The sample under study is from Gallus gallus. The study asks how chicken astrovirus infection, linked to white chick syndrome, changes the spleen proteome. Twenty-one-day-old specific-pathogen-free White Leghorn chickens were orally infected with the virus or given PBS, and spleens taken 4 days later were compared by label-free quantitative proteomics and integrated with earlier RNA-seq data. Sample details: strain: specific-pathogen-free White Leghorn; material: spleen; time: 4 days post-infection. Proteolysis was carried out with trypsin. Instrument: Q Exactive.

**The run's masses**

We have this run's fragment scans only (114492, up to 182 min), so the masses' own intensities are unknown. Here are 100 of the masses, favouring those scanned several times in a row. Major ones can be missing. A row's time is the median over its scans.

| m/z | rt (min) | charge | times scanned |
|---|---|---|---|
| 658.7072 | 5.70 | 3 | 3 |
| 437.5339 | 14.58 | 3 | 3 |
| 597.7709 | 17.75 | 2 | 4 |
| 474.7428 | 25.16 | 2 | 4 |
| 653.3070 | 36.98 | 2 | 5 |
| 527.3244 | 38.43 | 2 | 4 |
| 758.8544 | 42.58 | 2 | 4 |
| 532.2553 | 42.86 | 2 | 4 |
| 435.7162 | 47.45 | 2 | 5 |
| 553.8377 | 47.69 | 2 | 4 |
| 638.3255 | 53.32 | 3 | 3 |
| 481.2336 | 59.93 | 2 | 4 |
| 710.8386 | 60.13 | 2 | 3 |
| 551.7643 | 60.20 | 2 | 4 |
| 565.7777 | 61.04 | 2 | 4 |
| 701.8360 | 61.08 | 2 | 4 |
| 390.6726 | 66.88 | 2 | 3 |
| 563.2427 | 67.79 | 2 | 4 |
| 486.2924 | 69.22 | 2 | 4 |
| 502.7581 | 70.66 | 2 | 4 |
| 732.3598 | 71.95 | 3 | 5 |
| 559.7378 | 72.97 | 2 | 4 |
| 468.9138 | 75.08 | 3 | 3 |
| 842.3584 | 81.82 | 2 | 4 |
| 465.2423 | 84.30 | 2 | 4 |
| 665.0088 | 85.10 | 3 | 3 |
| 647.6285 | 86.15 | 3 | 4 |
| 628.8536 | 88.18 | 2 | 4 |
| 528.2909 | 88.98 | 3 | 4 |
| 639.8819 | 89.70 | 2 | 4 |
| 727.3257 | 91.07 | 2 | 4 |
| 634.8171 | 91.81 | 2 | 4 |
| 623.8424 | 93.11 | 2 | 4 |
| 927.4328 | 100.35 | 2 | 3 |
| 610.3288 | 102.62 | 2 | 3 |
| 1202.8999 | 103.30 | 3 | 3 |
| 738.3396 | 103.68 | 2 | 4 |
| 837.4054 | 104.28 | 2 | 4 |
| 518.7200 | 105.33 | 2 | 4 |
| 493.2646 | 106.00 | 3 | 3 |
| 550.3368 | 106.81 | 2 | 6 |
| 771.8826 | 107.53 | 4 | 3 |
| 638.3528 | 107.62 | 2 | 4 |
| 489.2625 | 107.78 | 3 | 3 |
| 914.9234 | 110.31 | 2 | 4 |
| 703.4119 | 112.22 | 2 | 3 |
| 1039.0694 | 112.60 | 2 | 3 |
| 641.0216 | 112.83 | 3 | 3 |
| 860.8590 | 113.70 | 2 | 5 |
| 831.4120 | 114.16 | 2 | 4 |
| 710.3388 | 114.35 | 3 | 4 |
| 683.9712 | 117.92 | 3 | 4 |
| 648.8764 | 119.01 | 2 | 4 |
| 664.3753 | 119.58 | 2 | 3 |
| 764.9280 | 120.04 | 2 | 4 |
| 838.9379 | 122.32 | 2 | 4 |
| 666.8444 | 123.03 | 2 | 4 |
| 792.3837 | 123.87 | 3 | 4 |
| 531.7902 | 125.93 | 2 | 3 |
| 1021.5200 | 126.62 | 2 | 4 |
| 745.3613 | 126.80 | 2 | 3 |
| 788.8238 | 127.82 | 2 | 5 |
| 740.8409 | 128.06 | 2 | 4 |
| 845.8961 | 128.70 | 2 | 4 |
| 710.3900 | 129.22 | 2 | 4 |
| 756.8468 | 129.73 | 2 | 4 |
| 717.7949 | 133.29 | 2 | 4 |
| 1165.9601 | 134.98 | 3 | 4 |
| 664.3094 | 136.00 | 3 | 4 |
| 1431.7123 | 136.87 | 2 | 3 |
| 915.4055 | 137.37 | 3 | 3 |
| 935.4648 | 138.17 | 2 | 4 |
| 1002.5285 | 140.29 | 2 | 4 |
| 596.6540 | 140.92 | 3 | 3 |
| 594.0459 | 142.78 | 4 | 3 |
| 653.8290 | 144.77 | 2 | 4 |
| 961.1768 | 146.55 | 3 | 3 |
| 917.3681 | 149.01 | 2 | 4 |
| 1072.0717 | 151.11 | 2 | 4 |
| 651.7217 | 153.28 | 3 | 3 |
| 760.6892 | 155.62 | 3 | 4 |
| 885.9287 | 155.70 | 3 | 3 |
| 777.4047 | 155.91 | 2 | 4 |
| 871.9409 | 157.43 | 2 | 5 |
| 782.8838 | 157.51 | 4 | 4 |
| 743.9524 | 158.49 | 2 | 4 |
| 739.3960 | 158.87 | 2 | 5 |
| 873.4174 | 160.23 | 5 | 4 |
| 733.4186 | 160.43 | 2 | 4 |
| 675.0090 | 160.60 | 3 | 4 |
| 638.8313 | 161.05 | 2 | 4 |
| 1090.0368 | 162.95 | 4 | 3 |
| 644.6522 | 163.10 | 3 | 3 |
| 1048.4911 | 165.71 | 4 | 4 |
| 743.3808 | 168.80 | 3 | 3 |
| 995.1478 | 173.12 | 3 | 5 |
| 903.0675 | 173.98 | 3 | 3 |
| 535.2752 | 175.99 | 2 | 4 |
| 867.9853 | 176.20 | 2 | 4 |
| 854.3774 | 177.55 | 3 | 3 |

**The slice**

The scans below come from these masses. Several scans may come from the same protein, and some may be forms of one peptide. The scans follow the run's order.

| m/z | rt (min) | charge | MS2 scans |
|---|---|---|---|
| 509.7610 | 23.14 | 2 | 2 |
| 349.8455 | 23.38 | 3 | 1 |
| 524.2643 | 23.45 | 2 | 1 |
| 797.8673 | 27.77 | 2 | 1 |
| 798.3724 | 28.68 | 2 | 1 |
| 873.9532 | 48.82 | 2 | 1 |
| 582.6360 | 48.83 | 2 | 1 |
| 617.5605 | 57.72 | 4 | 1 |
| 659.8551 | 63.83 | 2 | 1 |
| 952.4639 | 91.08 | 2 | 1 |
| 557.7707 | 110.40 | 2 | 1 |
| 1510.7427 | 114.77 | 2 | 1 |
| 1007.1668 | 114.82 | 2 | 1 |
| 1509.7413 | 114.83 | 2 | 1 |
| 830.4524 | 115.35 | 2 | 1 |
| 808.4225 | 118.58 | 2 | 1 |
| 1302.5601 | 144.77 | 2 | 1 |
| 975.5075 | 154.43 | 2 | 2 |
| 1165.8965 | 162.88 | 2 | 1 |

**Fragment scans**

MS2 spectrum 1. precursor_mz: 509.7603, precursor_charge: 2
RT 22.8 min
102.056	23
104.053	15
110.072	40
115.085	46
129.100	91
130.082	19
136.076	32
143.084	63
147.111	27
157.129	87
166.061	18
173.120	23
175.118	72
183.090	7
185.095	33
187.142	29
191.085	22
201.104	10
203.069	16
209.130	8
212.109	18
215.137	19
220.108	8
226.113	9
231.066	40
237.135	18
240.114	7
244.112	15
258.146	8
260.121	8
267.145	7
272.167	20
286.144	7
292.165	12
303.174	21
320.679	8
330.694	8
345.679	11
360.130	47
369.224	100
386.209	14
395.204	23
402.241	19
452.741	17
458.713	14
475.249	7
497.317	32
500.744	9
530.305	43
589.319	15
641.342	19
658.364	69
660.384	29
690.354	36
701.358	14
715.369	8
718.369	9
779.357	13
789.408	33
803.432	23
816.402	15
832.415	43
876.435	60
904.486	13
Ions assigned: [(175.118, "y1"), (303.174, "y2"), (402.241, "y3"), (530.305, "y4"), (658.364, "y5"), (789.408, "y6"), (395.204, "y6^2"), (876.435, "y7"), (641.342, "y5-NH3"), (115.085, "a2"), (500.744, "prec-H2O^2"), (104.053, "imm M")]
Peptide matches:
#1 AASMQQVQR 99%

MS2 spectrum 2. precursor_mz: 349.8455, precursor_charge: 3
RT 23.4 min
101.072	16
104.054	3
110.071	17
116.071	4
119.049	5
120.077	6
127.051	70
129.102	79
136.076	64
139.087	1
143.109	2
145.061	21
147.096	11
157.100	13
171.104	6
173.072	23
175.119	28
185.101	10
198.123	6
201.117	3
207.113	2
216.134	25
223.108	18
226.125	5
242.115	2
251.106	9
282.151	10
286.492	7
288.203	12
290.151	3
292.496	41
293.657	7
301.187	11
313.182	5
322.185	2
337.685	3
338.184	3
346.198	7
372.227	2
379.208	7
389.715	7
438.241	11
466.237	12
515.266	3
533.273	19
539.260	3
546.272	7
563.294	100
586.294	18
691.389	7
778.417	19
Ions assigned: [(175.119, "y1"), (322.185, "y2"), (379.208, "y3"), (466.237, "y4"), (563.294, "y5"), (282.151, "y5^2"), (691.389, "y6"), (346.198, "y6^2"), (778.417, "y7"), (389.715, "y7^2"), (438.241, "y8^2"), (292.496, "y8^3"), (546.272, "y5-NH3"), (337.685, "y6-NH3^2"), (145.061, "a2"), (242.115, "a3")]
Peptide matches:
#1 GDPSKPSGFR 99%

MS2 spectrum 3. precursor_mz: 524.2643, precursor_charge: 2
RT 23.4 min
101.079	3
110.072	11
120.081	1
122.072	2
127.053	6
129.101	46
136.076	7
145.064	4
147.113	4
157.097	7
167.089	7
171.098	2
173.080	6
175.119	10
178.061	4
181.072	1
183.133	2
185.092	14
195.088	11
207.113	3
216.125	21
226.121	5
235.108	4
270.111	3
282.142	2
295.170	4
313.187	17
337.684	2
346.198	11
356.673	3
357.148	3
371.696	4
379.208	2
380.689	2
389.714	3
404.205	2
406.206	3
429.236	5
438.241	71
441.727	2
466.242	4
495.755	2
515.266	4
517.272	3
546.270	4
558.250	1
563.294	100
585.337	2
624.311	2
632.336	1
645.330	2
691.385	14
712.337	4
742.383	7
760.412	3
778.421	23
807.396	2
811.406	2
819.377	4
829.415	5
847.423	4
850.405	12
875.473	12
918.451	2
The same neutral mass as scan 2, in a different charge state and at about the same time. Shared peaks include scan 2's y3, y4, y5, y6, y6^2, y7, y7^2 and y8^2.
Ions assigned: [(175.119, "y1"), (379.208, "y3"), (466.242, "y4"), (563.294, "y5"), (691.385, "y6"), (346.198, "y6^2"), (778.421, "y7"), (389.714, "y7^2"), (875.473, "y8"), (438.241, "y8^2"), (495.755, "y9^2"), (270.111, "b3"), (546.270, "y5-NH3"), (337.684, "y6-NH3^2"), (760.412, "y7-H2O"), (429.236, "y8-H2O^2"), (157.097, "internal PS-CO"), (185.092, "internal PS"), (313.187, "internal PSK"), (120.081, "imm F")]
Peptide matches:
#1 GDPSKPSGFR 99%

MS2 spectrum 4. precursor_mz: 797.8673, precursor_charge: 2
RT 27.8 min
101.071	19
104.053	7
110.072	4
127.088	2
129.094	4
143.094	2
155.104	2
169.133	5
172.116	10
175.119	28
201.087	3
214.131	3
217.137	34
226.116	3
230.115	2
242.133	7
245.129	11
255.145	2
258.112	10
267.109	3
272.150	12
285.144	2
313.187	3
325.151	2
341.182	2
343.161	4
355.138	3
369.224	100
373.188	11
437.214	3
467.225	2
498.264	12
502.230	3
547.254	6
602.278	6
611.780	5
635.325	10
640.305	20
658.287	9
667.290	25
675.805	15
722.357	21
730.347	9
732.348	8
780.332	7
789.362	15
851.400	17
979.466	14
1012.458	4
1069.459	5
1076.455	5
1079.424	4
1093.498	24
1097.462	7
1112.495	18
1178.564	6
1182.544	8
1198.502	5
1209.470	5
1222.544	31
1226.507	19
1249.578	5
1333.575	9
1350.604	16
Ions assigned: [(175.119, "y1"), (369.224, "y3"), (498.264, "y4"), (635.325, "y5"), (722.357, "y6"), (851.400, "y7"), (979.466, "y8"), (1093.498, "y9"), (547.254, "y9^2"), (1222.544, "y10"), (611.780, "y10^2"), (1350.604, "y11"), (675.805, "y11^2"), (732.348, "y12^2"), (245.129, "b2"), (373.188, "b3"), (502.230, "b4"), (1097.462, "b9"), (1226.507, "b10"), (255.145, "y2-NH3"), (1333.575, "y11-NH3"), (667.290, "y11-NH3^2"), (1209.470, "b10-NH3"), (217.137, "a2"), (789.362, "prec-NH3^2"), (267.109, "internal HE"), (101.071, "imm Q"), (104.053, "imm M"), (110.072, "imm H")]
Peptide matches:
#1 MLQENQESHEPPR 99%

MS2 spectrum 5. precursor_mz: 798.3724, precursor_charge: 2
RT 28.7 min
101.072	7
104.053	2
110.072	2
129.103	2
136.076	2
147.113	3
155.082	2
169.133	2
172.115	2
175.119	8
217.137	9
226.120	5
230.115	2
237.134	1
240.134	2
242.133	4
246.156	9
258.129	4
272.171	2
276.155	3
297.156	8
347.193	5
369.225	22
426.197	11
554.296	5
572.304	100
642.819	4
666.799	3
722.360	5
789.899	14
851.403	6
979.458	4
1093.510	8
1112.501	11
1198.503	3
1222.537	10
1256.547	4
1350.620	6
Ions assigned: [(175.119, "y1"), (272.171, "y2"), (369.225, "y3"), (722.360, "y6"), (851.403, "y7"), (426.197, "y7^2"), (979.458, "y8"), (1093.510, "y9"), (1222.537, "y10"), (1350.620, "y11"), (666.799, "y11-H2O^2"), (217.137, "a2"), (101.072, "imm Q"), (104.053, "imm M"), (110.072, "imm H")]
Peptide matches:
#1 MLQENQESHEPPR with an M+1 precursor 99%

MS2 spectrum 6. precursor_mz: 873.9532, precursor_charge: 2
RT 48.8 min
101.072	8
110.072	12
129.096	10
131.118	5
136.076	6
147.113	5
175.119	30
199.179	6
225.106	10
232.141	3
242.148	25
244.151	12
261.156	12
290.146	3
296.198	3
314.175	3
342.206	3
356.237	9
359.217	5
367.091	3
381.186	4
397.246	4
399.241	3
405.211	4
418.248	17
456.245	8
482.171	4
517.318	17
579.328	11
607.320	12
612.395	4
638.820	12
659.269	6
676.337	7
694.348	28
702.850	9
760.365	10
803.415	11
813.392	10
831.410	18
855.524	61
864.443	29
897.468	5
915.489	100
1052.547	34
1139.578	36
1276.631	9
Ions assigned: [(175.119, "y1"), (290.146, "y2"), (915.489, "y9"), (1052.547, "y10"), (1139.578, "y11"), (1276.631, "y12"), (638.820, "y12^2"), (702.850, "y13^2"), (760.365, "y14^2"), (342.206, "b3"), (607.320, "b5"), (694.348, "b6"), (831.410, "b7"), (897.468, "y9-H2O"), (676.337, "b6-H2O"), (813.392, "b7-H2O"), (199.179, "a2"), (579.328, "a5"), (803.415, "a7"), (864.443, "prec-H2O^2"), (101.072, "imm Q"), (110.072, "imm H")]
Peptide matches:
#1 LLDQHSHPSGSIAIDR with an M+1 precursor 99%

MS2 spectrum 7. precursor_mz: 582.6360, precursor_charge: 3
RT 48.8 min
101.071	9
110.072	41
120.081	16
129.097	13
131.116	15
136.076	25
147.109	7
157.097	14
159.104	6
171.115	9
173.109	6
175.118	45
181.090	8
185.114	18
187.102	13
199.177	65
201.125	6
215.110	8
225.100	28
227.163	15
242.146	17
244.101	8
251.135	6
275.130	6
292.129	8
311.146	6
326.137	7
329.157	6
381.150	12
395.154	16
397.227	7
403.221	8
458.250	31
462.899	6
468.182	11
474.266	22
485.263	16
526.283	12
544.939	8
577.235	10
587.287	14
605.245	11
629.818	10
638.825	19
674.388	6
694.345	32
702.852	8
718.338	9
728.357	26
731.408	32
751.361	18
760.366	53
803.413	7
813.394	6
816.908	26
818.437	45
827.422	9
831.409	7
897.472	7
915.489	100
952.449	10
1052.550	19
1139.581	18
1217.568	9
Ions assigned: [(175.118, "y1"), (474.266, "y4"), (674.388, "y6"), (731.408, "y7"), (818.437, "y8"), (915.489, "y9"), (458.250, "y9^2"), (1052.550, "y10"), (1139.581, "y11"), (638.825, "y12^2"), (702.852, "y13^2"), (760.366, "y14^2"), (816.908, "y15^2"), (544.939, "y15^3"), (694.345, "b6"), (831.409, "b7"), (897.472, "y9-H2O"), (629.818, "y12-H2O^2"), (751.361, "y14-H2O^2"), (813.394, "b7-H2O"), (803.413, "a7"), (201.125, "internal SI"), (225.100, "internal HS"), (381.150, "internal DQH"), (468.182, "internal DQHS"), (101.071, "imm Q"), (110.072, "imm H")]
Peptide matches:
#1 LLDQHSHPSGSIAIDR 99%

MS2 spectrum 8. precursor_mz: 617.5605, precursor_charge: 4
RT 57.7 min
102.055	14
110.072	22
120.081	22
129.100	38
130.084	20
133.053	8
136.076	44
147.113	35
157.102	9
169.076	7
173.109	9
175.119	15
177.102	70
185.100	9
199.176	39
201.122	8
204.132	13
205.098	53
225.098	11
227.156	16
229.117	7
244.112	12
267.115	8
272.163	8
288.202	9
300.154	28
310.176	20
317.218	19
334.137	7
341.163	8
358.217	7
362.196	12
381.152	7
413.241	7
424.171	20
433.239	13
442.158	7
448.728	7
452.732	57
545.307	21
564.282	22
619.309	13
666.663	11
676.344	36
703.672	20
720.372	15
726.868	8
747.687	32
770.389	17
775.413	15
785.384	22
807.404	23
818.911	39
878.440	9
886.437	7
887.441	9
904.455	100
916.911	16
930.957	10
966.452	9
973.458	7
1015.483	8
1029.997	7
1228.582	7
Ions assigned: [(147.113, "y1"), (310.176, "y2"), (448.728, "y7^2"), (726.868, "y13^2"), (770.389, "y14^2"), (818.911, "y15^2"), (887.441, "y16^2"), (930.957, "y17^2"), (666.663, "y18^3"), (747.687, "y20^3"), (785.384, "y21^3"), (1015.483, "b9"), (1029.997, "b19^2"), (130.084, "y1-NH3"), (878.440, "y7-H2O"), (676.344, "b6-H2O"), (720.372, "b14-NH3^2"), (272.163, "internal SIA"), (300.154, "internal AID"), (381.152, "internal DQH"), (413.241, "internal IAID"), (102.055, "imm E"), (110.072, "imm H"), (136.076, "imm Y")]
Peptide matches:
#1 LLDQHSHPSGSIAIDRDSEVYK 99%

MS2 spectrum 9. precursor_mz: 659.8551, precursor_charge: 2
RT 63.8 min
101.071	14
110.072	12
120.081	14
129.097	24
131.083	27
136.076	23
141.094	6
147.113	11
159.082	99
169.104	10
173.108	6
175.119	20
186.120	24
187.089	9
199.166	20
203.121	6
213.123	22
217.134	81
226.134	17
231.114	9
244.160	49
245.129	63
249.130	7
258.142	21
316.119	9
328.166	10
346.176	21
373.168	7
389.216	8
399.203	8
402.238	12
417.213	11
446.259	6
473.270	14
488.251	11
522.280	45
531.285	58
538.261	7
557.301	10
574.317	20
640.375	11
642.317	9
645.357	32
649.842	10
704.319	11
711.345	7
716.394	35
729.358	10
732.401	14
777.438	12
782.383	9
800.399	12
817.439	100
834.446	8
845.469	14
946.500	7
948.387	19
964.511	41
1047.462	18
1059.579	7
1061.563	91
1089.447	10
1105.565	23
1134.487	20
Ions assigned: [(147.113, "y1"), (402.238, "y4"), (473.270, "y5"), (574.317, "y6"), (645.357, "y7"), (716.394, "y8"), (817.439, "y9"), (964.511, "y10"), (1061.563, "y11"), (531.285, "y11^2"), (258.142, "b3"), (946.500, "y10-H2O"), (522.280, "y11-H2O^2"), (131.083, "a2"), (328.166, "internal PFT-H2O"), (346.176, "internal PFT"), (417.213, "internal PFTA"), (488.251, "internal PFTAA"), (120.081, "imm F")]
Peptide matches:
#1 SAVPFTAATASAPK 99%

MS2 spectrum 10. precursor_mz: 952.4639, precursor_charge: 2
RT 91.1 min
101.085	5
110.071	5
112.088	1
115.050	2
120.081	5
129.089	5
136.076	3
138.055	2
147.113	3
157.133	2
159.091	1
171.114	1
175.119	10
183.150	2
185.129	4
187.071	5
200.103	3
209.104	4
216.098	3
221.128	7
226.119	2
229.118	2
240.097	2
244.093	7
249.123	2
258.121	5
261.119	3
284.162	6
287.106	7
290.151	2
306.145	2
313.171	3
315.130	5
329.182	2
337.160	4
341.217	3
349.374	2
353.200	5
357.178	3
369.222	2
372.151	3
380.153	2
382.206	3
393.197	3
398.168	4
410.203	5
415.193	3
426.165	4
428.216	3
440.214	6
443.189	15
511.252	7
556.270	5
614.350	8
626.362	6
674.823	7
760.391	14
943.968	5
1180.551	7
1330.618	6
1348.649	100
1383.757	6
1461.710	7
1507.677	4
Ions assigned: [(175.119, "y1"), (760.391, "y7"), (1180.551, "y11"), (1348.649, "y13"), (674.823, "y13^2"), (1461.710, "y14"), (115.050, "b2"), (244.093, "b3"), (372.151, "b4"), (443.189, "b5"), (556.270, "b6"), (1330.618, "y13-H2O"), (426.165, "b5-NH3"), (216.098, "a3"), (415.193, "a5"), (157.133, "internal AL-CO"), (171.114, "internal LG"), (185.129, "internal AL"), (187.071, "internal GE"), (200.103, "internal QA"), (221.128, "internal TF-CO"), (226.119, "internal PAG"), (229.118, "internal DL"), (249.123, "internal TF"), (306.145, "internal GTF"), (315.130, "internal GEQ"), (357.178, "internal DLGA"), (112.088, "imm R-NH3"), (120.081, "imm F")]
Peptide matches:
#1 GGEQALPAGTFDLGAQSER 90%

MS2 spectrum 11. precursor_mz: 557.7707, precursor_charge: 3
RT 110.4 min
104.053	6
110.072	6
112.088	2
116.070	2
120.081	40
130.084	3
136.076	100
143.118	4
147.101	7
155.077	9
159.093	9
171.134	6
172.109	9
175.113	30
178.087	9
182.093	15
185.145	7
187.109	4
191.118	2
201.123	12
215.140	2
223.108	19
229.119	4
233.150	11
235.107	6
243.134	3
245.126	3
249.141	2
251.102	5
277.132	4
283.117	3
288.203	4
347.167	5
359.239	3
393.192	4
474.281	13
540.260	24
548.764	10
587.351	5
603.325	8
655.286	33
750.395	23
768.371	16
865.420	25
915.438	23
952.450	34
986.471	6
Ions assigned: nothing assigned
Peptide matches: unknown
Some peaks fit a peptide that may have been co-isolated: YSDFEWLR/2 at m/z 558.26, with b2 251.102, y2 288.203, y3 474.281, y4 603.325, y5 750.395, y6 865.420, y7 952.450

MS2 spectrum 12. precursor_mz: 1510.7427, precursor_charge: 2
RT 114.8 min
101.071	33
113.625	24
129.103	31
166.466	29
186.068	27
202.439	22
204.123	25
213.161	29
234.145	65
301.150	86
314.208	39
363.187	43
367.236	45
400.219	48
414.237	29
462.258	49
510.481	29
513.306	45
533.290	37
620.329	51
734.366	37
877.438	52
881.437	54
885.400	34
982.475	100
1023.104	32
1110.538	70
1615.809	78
Ions assigned: [(234.145, "y2"), (363.187, "y3"), (462.258, "y4"), (533.290, "y5"), (620.329, "y6"), (734.366, "y7"), (881.437, "y8"), (982.475, "y9"), (1110.538, "y10"), (213.161, "b2"), (314.208, "b3"), (513.306, "b5"), (877.438, "b8"), (129.103, "y1-H2O"), (367.236, "b4-H2O"), (301.150, "internal TAQ"), (414.237, "internal ITAQ"), (101.071, "imm Q")]
Peptide matches:
#1 VITAQYNSPAGLYSSENIQTFNSAVESK with an M+2 precursor 90%

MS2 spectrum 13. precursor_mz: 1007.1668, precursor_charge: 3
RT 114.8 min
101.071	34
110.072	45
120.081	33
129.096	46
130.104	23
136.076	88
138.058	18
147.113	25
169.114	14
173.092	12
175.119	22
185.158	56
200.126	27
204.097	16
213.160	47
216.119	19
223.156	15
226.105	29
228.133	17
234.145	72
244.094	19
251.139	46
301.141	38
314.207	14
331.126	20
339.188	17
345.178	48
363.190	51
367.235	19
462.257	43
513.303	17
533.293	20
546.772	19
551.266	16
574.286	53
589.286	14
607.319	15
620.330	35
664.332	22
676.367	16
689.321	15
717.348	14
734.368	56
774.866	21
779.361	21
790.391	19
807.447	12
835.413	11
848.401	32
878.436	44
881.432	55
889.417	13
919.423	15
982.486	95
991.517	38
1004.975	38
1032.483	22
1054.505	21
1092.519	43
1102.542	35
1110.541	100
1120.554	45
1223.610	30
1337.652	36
Ions assigned: [(147.113, "y1"), (234.145, "y2"), (363.190, "y3"), (462.257, "y4"), (533.293, "y5"), (620.330, "y6"), (734.368, "y7"), (881.432, "y8"), (982.486, "y9"), (1110.541, "y10"), (1223.610, "y11"), (1337.652, "y12"), (213.160, "b2"), (314.207, "b3"), (513.303, "b5"), (676.367, "b6"), (1102.542, "b11"), (345.178, "y3-H2O"), (173.092, "y3-H2O^2"), (717.348, "y7-NH3"), (1092.519, "y10-H2O"), (546.772, "y10-H2O^2"), (367.235, "b4-H2O"), (228.133, "internal NI"), (244.094, "internal EN"), (331.126, "internal SEN"), (101.071, "imm Q"), (120.081, "imm F"), (136.076, "imm Y")]
Peptide matches:
#1 VITAQYNSPAGLYSSENIQTFNSAVESK with an M+1 precursor 95%

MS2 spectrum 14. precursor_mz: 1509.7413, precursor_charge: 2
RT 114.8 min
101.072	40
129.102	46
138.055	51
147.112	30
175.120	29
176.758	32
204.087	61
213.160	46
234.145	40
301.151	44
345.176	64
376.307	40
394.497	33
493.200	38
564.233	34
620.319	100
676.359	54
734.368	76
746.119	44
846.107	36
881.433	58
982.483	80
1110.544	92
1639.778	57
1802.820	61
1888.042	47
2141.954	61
Ions assigned: [(147.112, "y1"), (234.145, "y2"), (620.319, "y6"), (734.368, "y7"), (881.433, "y8"), (982.483, "y9"), (1110.544, "y10"), (213.160, "b2"), (676.359, "b6"), (129.102, "y1-H2O"), (345.176, "y3-H2O"), (301.151, "internal TAQ"), (493.200, "internal QYNS"), (101.072, "imm Q")]
Peptide matches:
#1 VITAQYNSPAGLYSSENIQTFNSAVESK 90%

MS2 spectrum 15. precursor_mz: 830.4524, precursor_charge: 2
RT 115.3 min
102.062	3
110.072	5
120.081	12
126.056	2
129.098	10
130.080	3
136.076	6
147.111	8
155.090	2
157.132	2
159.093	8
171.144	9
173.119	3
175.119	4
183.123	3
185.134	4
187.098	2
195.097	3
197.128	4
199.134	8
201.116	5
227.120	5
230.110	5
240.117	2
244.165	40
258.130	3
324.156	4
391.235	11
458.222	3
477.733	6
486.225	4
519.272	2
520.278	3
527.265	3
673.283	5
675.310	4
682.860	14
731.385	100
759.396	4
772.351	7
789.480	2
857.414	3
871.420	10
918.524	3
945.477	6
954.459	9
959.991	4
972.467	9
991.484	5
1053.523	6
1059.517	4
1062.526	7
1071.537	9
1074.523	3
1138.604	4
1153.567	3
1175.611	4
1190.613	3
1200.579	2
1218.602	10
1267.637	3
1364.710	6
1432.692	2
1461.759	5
Ions assigned: [(147.111, "y1"), (244.165, "y2"), (391.235, "y3"), (789.480, "y7"), (918.524, "y8"), (1138.604, "y10"), (1267.637, "y11"), (1364.710, "y12"), (682.860, "y12^2"), (1461.759, "y13"), (731.385, "y13^2"), (871.420, "b8"), (197.128, "internal VP"), (324.156, "internal PPE"), (673.283, "internal PPEGYE"), (120.081, "imm F"), (136.076, "imm Y")]
Peptide matches:
#1 VVPPEGYEVVTVFPK 99%

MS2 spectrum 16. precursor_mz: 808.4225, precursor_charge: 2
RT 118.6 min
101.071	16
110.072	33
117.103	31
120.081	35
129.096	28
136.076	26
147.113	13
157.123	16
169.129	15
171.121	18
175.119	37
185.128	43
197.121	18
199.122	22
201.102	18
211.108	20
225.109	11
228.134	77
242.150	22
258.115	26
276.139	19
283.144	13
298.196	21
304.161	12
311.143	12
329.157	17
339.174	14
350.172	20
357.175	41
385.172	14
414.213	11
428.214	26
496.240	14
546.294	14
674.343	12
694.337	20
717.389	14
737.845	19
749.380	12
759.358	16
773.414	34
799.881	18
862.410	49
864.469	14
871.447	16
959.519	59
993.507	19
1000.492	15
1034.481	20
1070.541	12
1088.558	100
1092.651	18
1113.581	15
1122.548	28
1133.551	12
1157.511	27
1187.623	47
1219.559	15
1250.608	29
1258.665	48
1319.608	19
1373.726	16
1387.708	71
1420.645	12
Ions assigned: [(175.119, "y1"), (304.161, "y2"), (674.343, "y5"), (773.414, "y6"), (959.519, "y8"), (1088.558, "y9"), (1187.623, "y10"), (1258.665, "y11"), (1387.708, "y12"), (228.134, "b2"), (357.175, "b3"), (428.214, "b4"), (1070.541, "y9-H2O"), (749.380, "y13-H2O^2"), (211.108, "b2-NH3"), (101.071, "imm Q")]
Peptide matches:
#1 VQEAVESVVQELER with an M+1 precursor 99%

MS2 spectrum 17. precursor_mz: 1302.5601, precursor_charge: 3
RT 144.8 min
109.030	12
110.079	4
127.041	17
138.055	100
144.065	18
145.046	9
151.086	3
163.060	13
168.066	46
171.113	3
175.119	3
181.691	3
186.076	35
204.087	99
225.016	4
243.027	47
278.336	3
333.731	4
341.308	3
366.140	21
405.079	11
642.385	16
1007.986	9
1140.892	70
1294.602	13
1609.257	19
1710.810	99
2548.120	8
Ions assigned: nothing assigned
Peptide matches: unassigned

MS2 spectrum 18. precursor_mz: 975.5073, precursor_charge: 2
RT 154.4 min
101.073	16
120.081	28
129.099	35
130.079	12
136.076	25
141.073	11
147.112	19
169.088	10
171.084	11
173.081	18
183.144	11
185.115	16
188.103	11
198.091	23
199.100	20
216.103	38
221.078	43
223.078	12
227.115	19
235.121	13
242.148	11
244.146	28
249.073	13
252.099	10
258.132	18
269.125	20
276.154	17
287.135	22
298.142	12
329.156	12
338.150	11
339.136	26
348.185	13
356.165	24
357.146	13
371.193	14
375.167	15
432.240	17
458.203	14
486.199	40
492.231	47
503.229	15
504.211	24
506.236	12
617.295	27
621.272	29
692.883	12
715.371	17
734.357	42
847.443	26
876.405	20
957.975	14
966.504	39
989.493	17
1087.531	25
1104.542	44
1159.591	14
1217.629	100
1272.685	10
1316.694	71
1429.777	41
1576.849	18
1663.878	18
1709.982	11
Ions assigned: [(147.112, "y1"), (276.154, "y2"), (492.231, "y4"), (621.272, "y5"), (734.357, "y6"), (847.443, "y7"), (1104.542, "y9"), (1217.629, "y10"), (1316.694, "y11"), (1429.777, "y12"), (1576.849, "y13"), (1663.878, "y14"), (287.135, "b3"), (269.125, "b3-H2O"), (503.229, "b5-H2O"), (504.211, "b5-NH3"), (617.295, "b6-NH3"), (715.371, "b7-H2O"), (188.103, "a2"), (966.504, "prec-H2O^2"), (242.148, "internal LQ"), (371.193, "internal LQE"), (120.081, "imm F")]
Peptide matches:
#1 QSASFLVLQEILESEEK 99%

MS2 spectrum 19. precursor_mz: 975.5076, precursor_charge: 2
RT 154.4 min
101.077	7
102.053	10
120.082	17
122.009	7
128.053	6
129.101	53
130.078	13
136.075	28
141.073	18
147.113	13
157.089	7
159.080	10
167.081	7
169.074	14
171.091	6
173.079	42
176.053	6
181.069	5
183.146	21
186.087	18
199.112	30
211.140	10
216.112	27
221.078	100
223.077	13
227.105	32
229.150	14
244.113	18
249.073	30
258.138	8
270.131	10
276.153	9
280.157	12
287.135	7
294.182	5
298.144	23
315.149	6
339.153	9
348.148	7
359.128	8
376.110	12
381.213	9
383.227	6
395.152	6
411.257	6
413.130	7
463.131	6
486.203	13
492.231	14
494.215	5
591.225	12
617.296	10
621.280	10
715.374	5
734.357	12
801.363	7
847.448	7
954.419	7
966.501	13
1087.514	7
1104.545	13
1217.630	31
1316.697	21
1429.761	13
The same precursor as scan 18 and at about the same time. The peaks in common include that scan's y2, y4, y5, y6, y7, y9, y10 and y11.
Ions assigned: [(147.113, "y1"), (276.153, "y2"), (492.231, "y4"), (621.280, "y5"), (734.357, "y6"), (847.448, "y7"), (1104.545, "y9"), (1217.630, "y10"), (1316.697, "y11"), (287.135, "b3"), (129.101, "y1-H2O"), (1087.514, "y9-NH3"), (617.296, "b6-NH3"), (715.374, "b7-H2O"), (966.501, "prec-H2O^2"), (120.082, "imm F")]
Peptide matches:
#1 QSASFLVLQEILESEEK 99%

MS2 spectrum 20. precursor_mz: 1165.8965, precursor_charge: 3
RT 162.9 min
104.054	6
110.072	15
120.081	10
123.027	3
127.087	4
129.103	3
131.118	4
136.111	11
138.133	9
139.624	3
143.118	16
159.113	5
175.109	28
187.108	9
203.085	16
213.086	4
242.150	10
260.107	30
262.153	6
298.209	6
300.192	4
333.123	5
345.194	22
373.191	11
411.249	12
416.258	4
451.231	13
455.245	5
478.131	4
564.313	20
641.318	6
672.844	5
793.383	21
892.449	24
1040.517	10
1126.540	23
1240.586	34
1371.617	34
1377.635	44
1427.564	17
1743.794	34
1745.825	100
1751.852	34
Ions assigned: nothing assigned
Peptide matches: none found

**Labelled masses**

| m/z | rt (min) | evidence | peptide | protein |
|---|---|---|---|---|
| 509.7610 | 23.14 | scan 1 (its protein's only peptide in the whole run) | AASMQQVQR | Protein FAM136A (A0A8V0Z7A5) (rests on one peptide) |
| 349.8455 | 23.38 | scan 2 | GDPSKPSGFR | PDLIM1 |
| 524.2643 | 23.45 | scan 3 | GDPSKPSGFR | PDLIM1 |
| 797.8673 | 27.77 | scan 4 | MLQENQESHEPPR | PDLIM1 |
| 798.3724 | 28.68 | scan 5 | MLQENQESHEPPR with an M+1 precursor | PDLIM1 |
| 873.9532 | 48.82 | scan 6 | LLDQHSHPSGSIAIDR with an M+1 precursor | PDLIM1 |
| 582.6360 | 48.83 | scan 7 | LLDQHSHPSGSIAIDR | PDLIM1 |
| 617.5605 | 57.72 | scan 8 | LLDQHSHPSGSIAIDRDSEVYK | PDLIM1 |
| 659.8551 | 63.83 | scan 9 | SAVPFTAATASAPK | PDLIM1 |
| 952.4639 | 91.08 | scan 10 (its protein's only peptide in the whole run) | GGEQALPAGTFDLGAQSER | CENPV (rests on one peptide) |
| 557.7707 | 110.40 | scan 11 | no label | - |
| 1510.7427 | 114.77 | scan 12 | VITAQYNSPAGLYSSENIQTFNSAVESK with an M+2 precursor | PDLIM1 |
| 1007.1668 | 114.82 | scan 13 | VITAQYNSPAGLYSSENIQTFNSAVESK with an M+1 precursor | PDLIM1 |
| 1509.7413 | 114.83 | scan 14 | VITAQYNSPAGLYSSENIQTFNSAVESK | PDLIM1 |
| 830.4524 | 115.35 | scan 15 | VVPPEGYEVVTVFPK | PDLIM1 |
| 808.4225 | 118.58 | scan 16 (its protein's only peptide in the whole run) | VQEAVESVVQELER with an M+1 precursor | Protein FAM136A (A0A8V0Z7A5) (rests on one peptide) |
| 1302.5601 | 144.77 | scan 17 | no label | - |
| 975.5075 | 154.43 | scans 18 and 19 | QSASFLVLQEILESEEK | PDLIM1 |
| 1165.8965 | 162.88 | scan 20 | no label | - |

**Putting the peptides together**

- Scans 1 and 16: 2 peptides of Protein FAM136A (A0A8V0Z7A5). These scans cover residues 202-215 and 237-245 of its 331 residues.
- Scans 2, 3, 4, 5, 6, 7, 8, 9, 12, 13, 14, 15, 18 and 19: 8 peptides of PDZ and LIM domain 1 (PDLIM1, A0A1D5NU14). These scans cover residues 136-177, 188-249 and 326-340 of its 340 residues.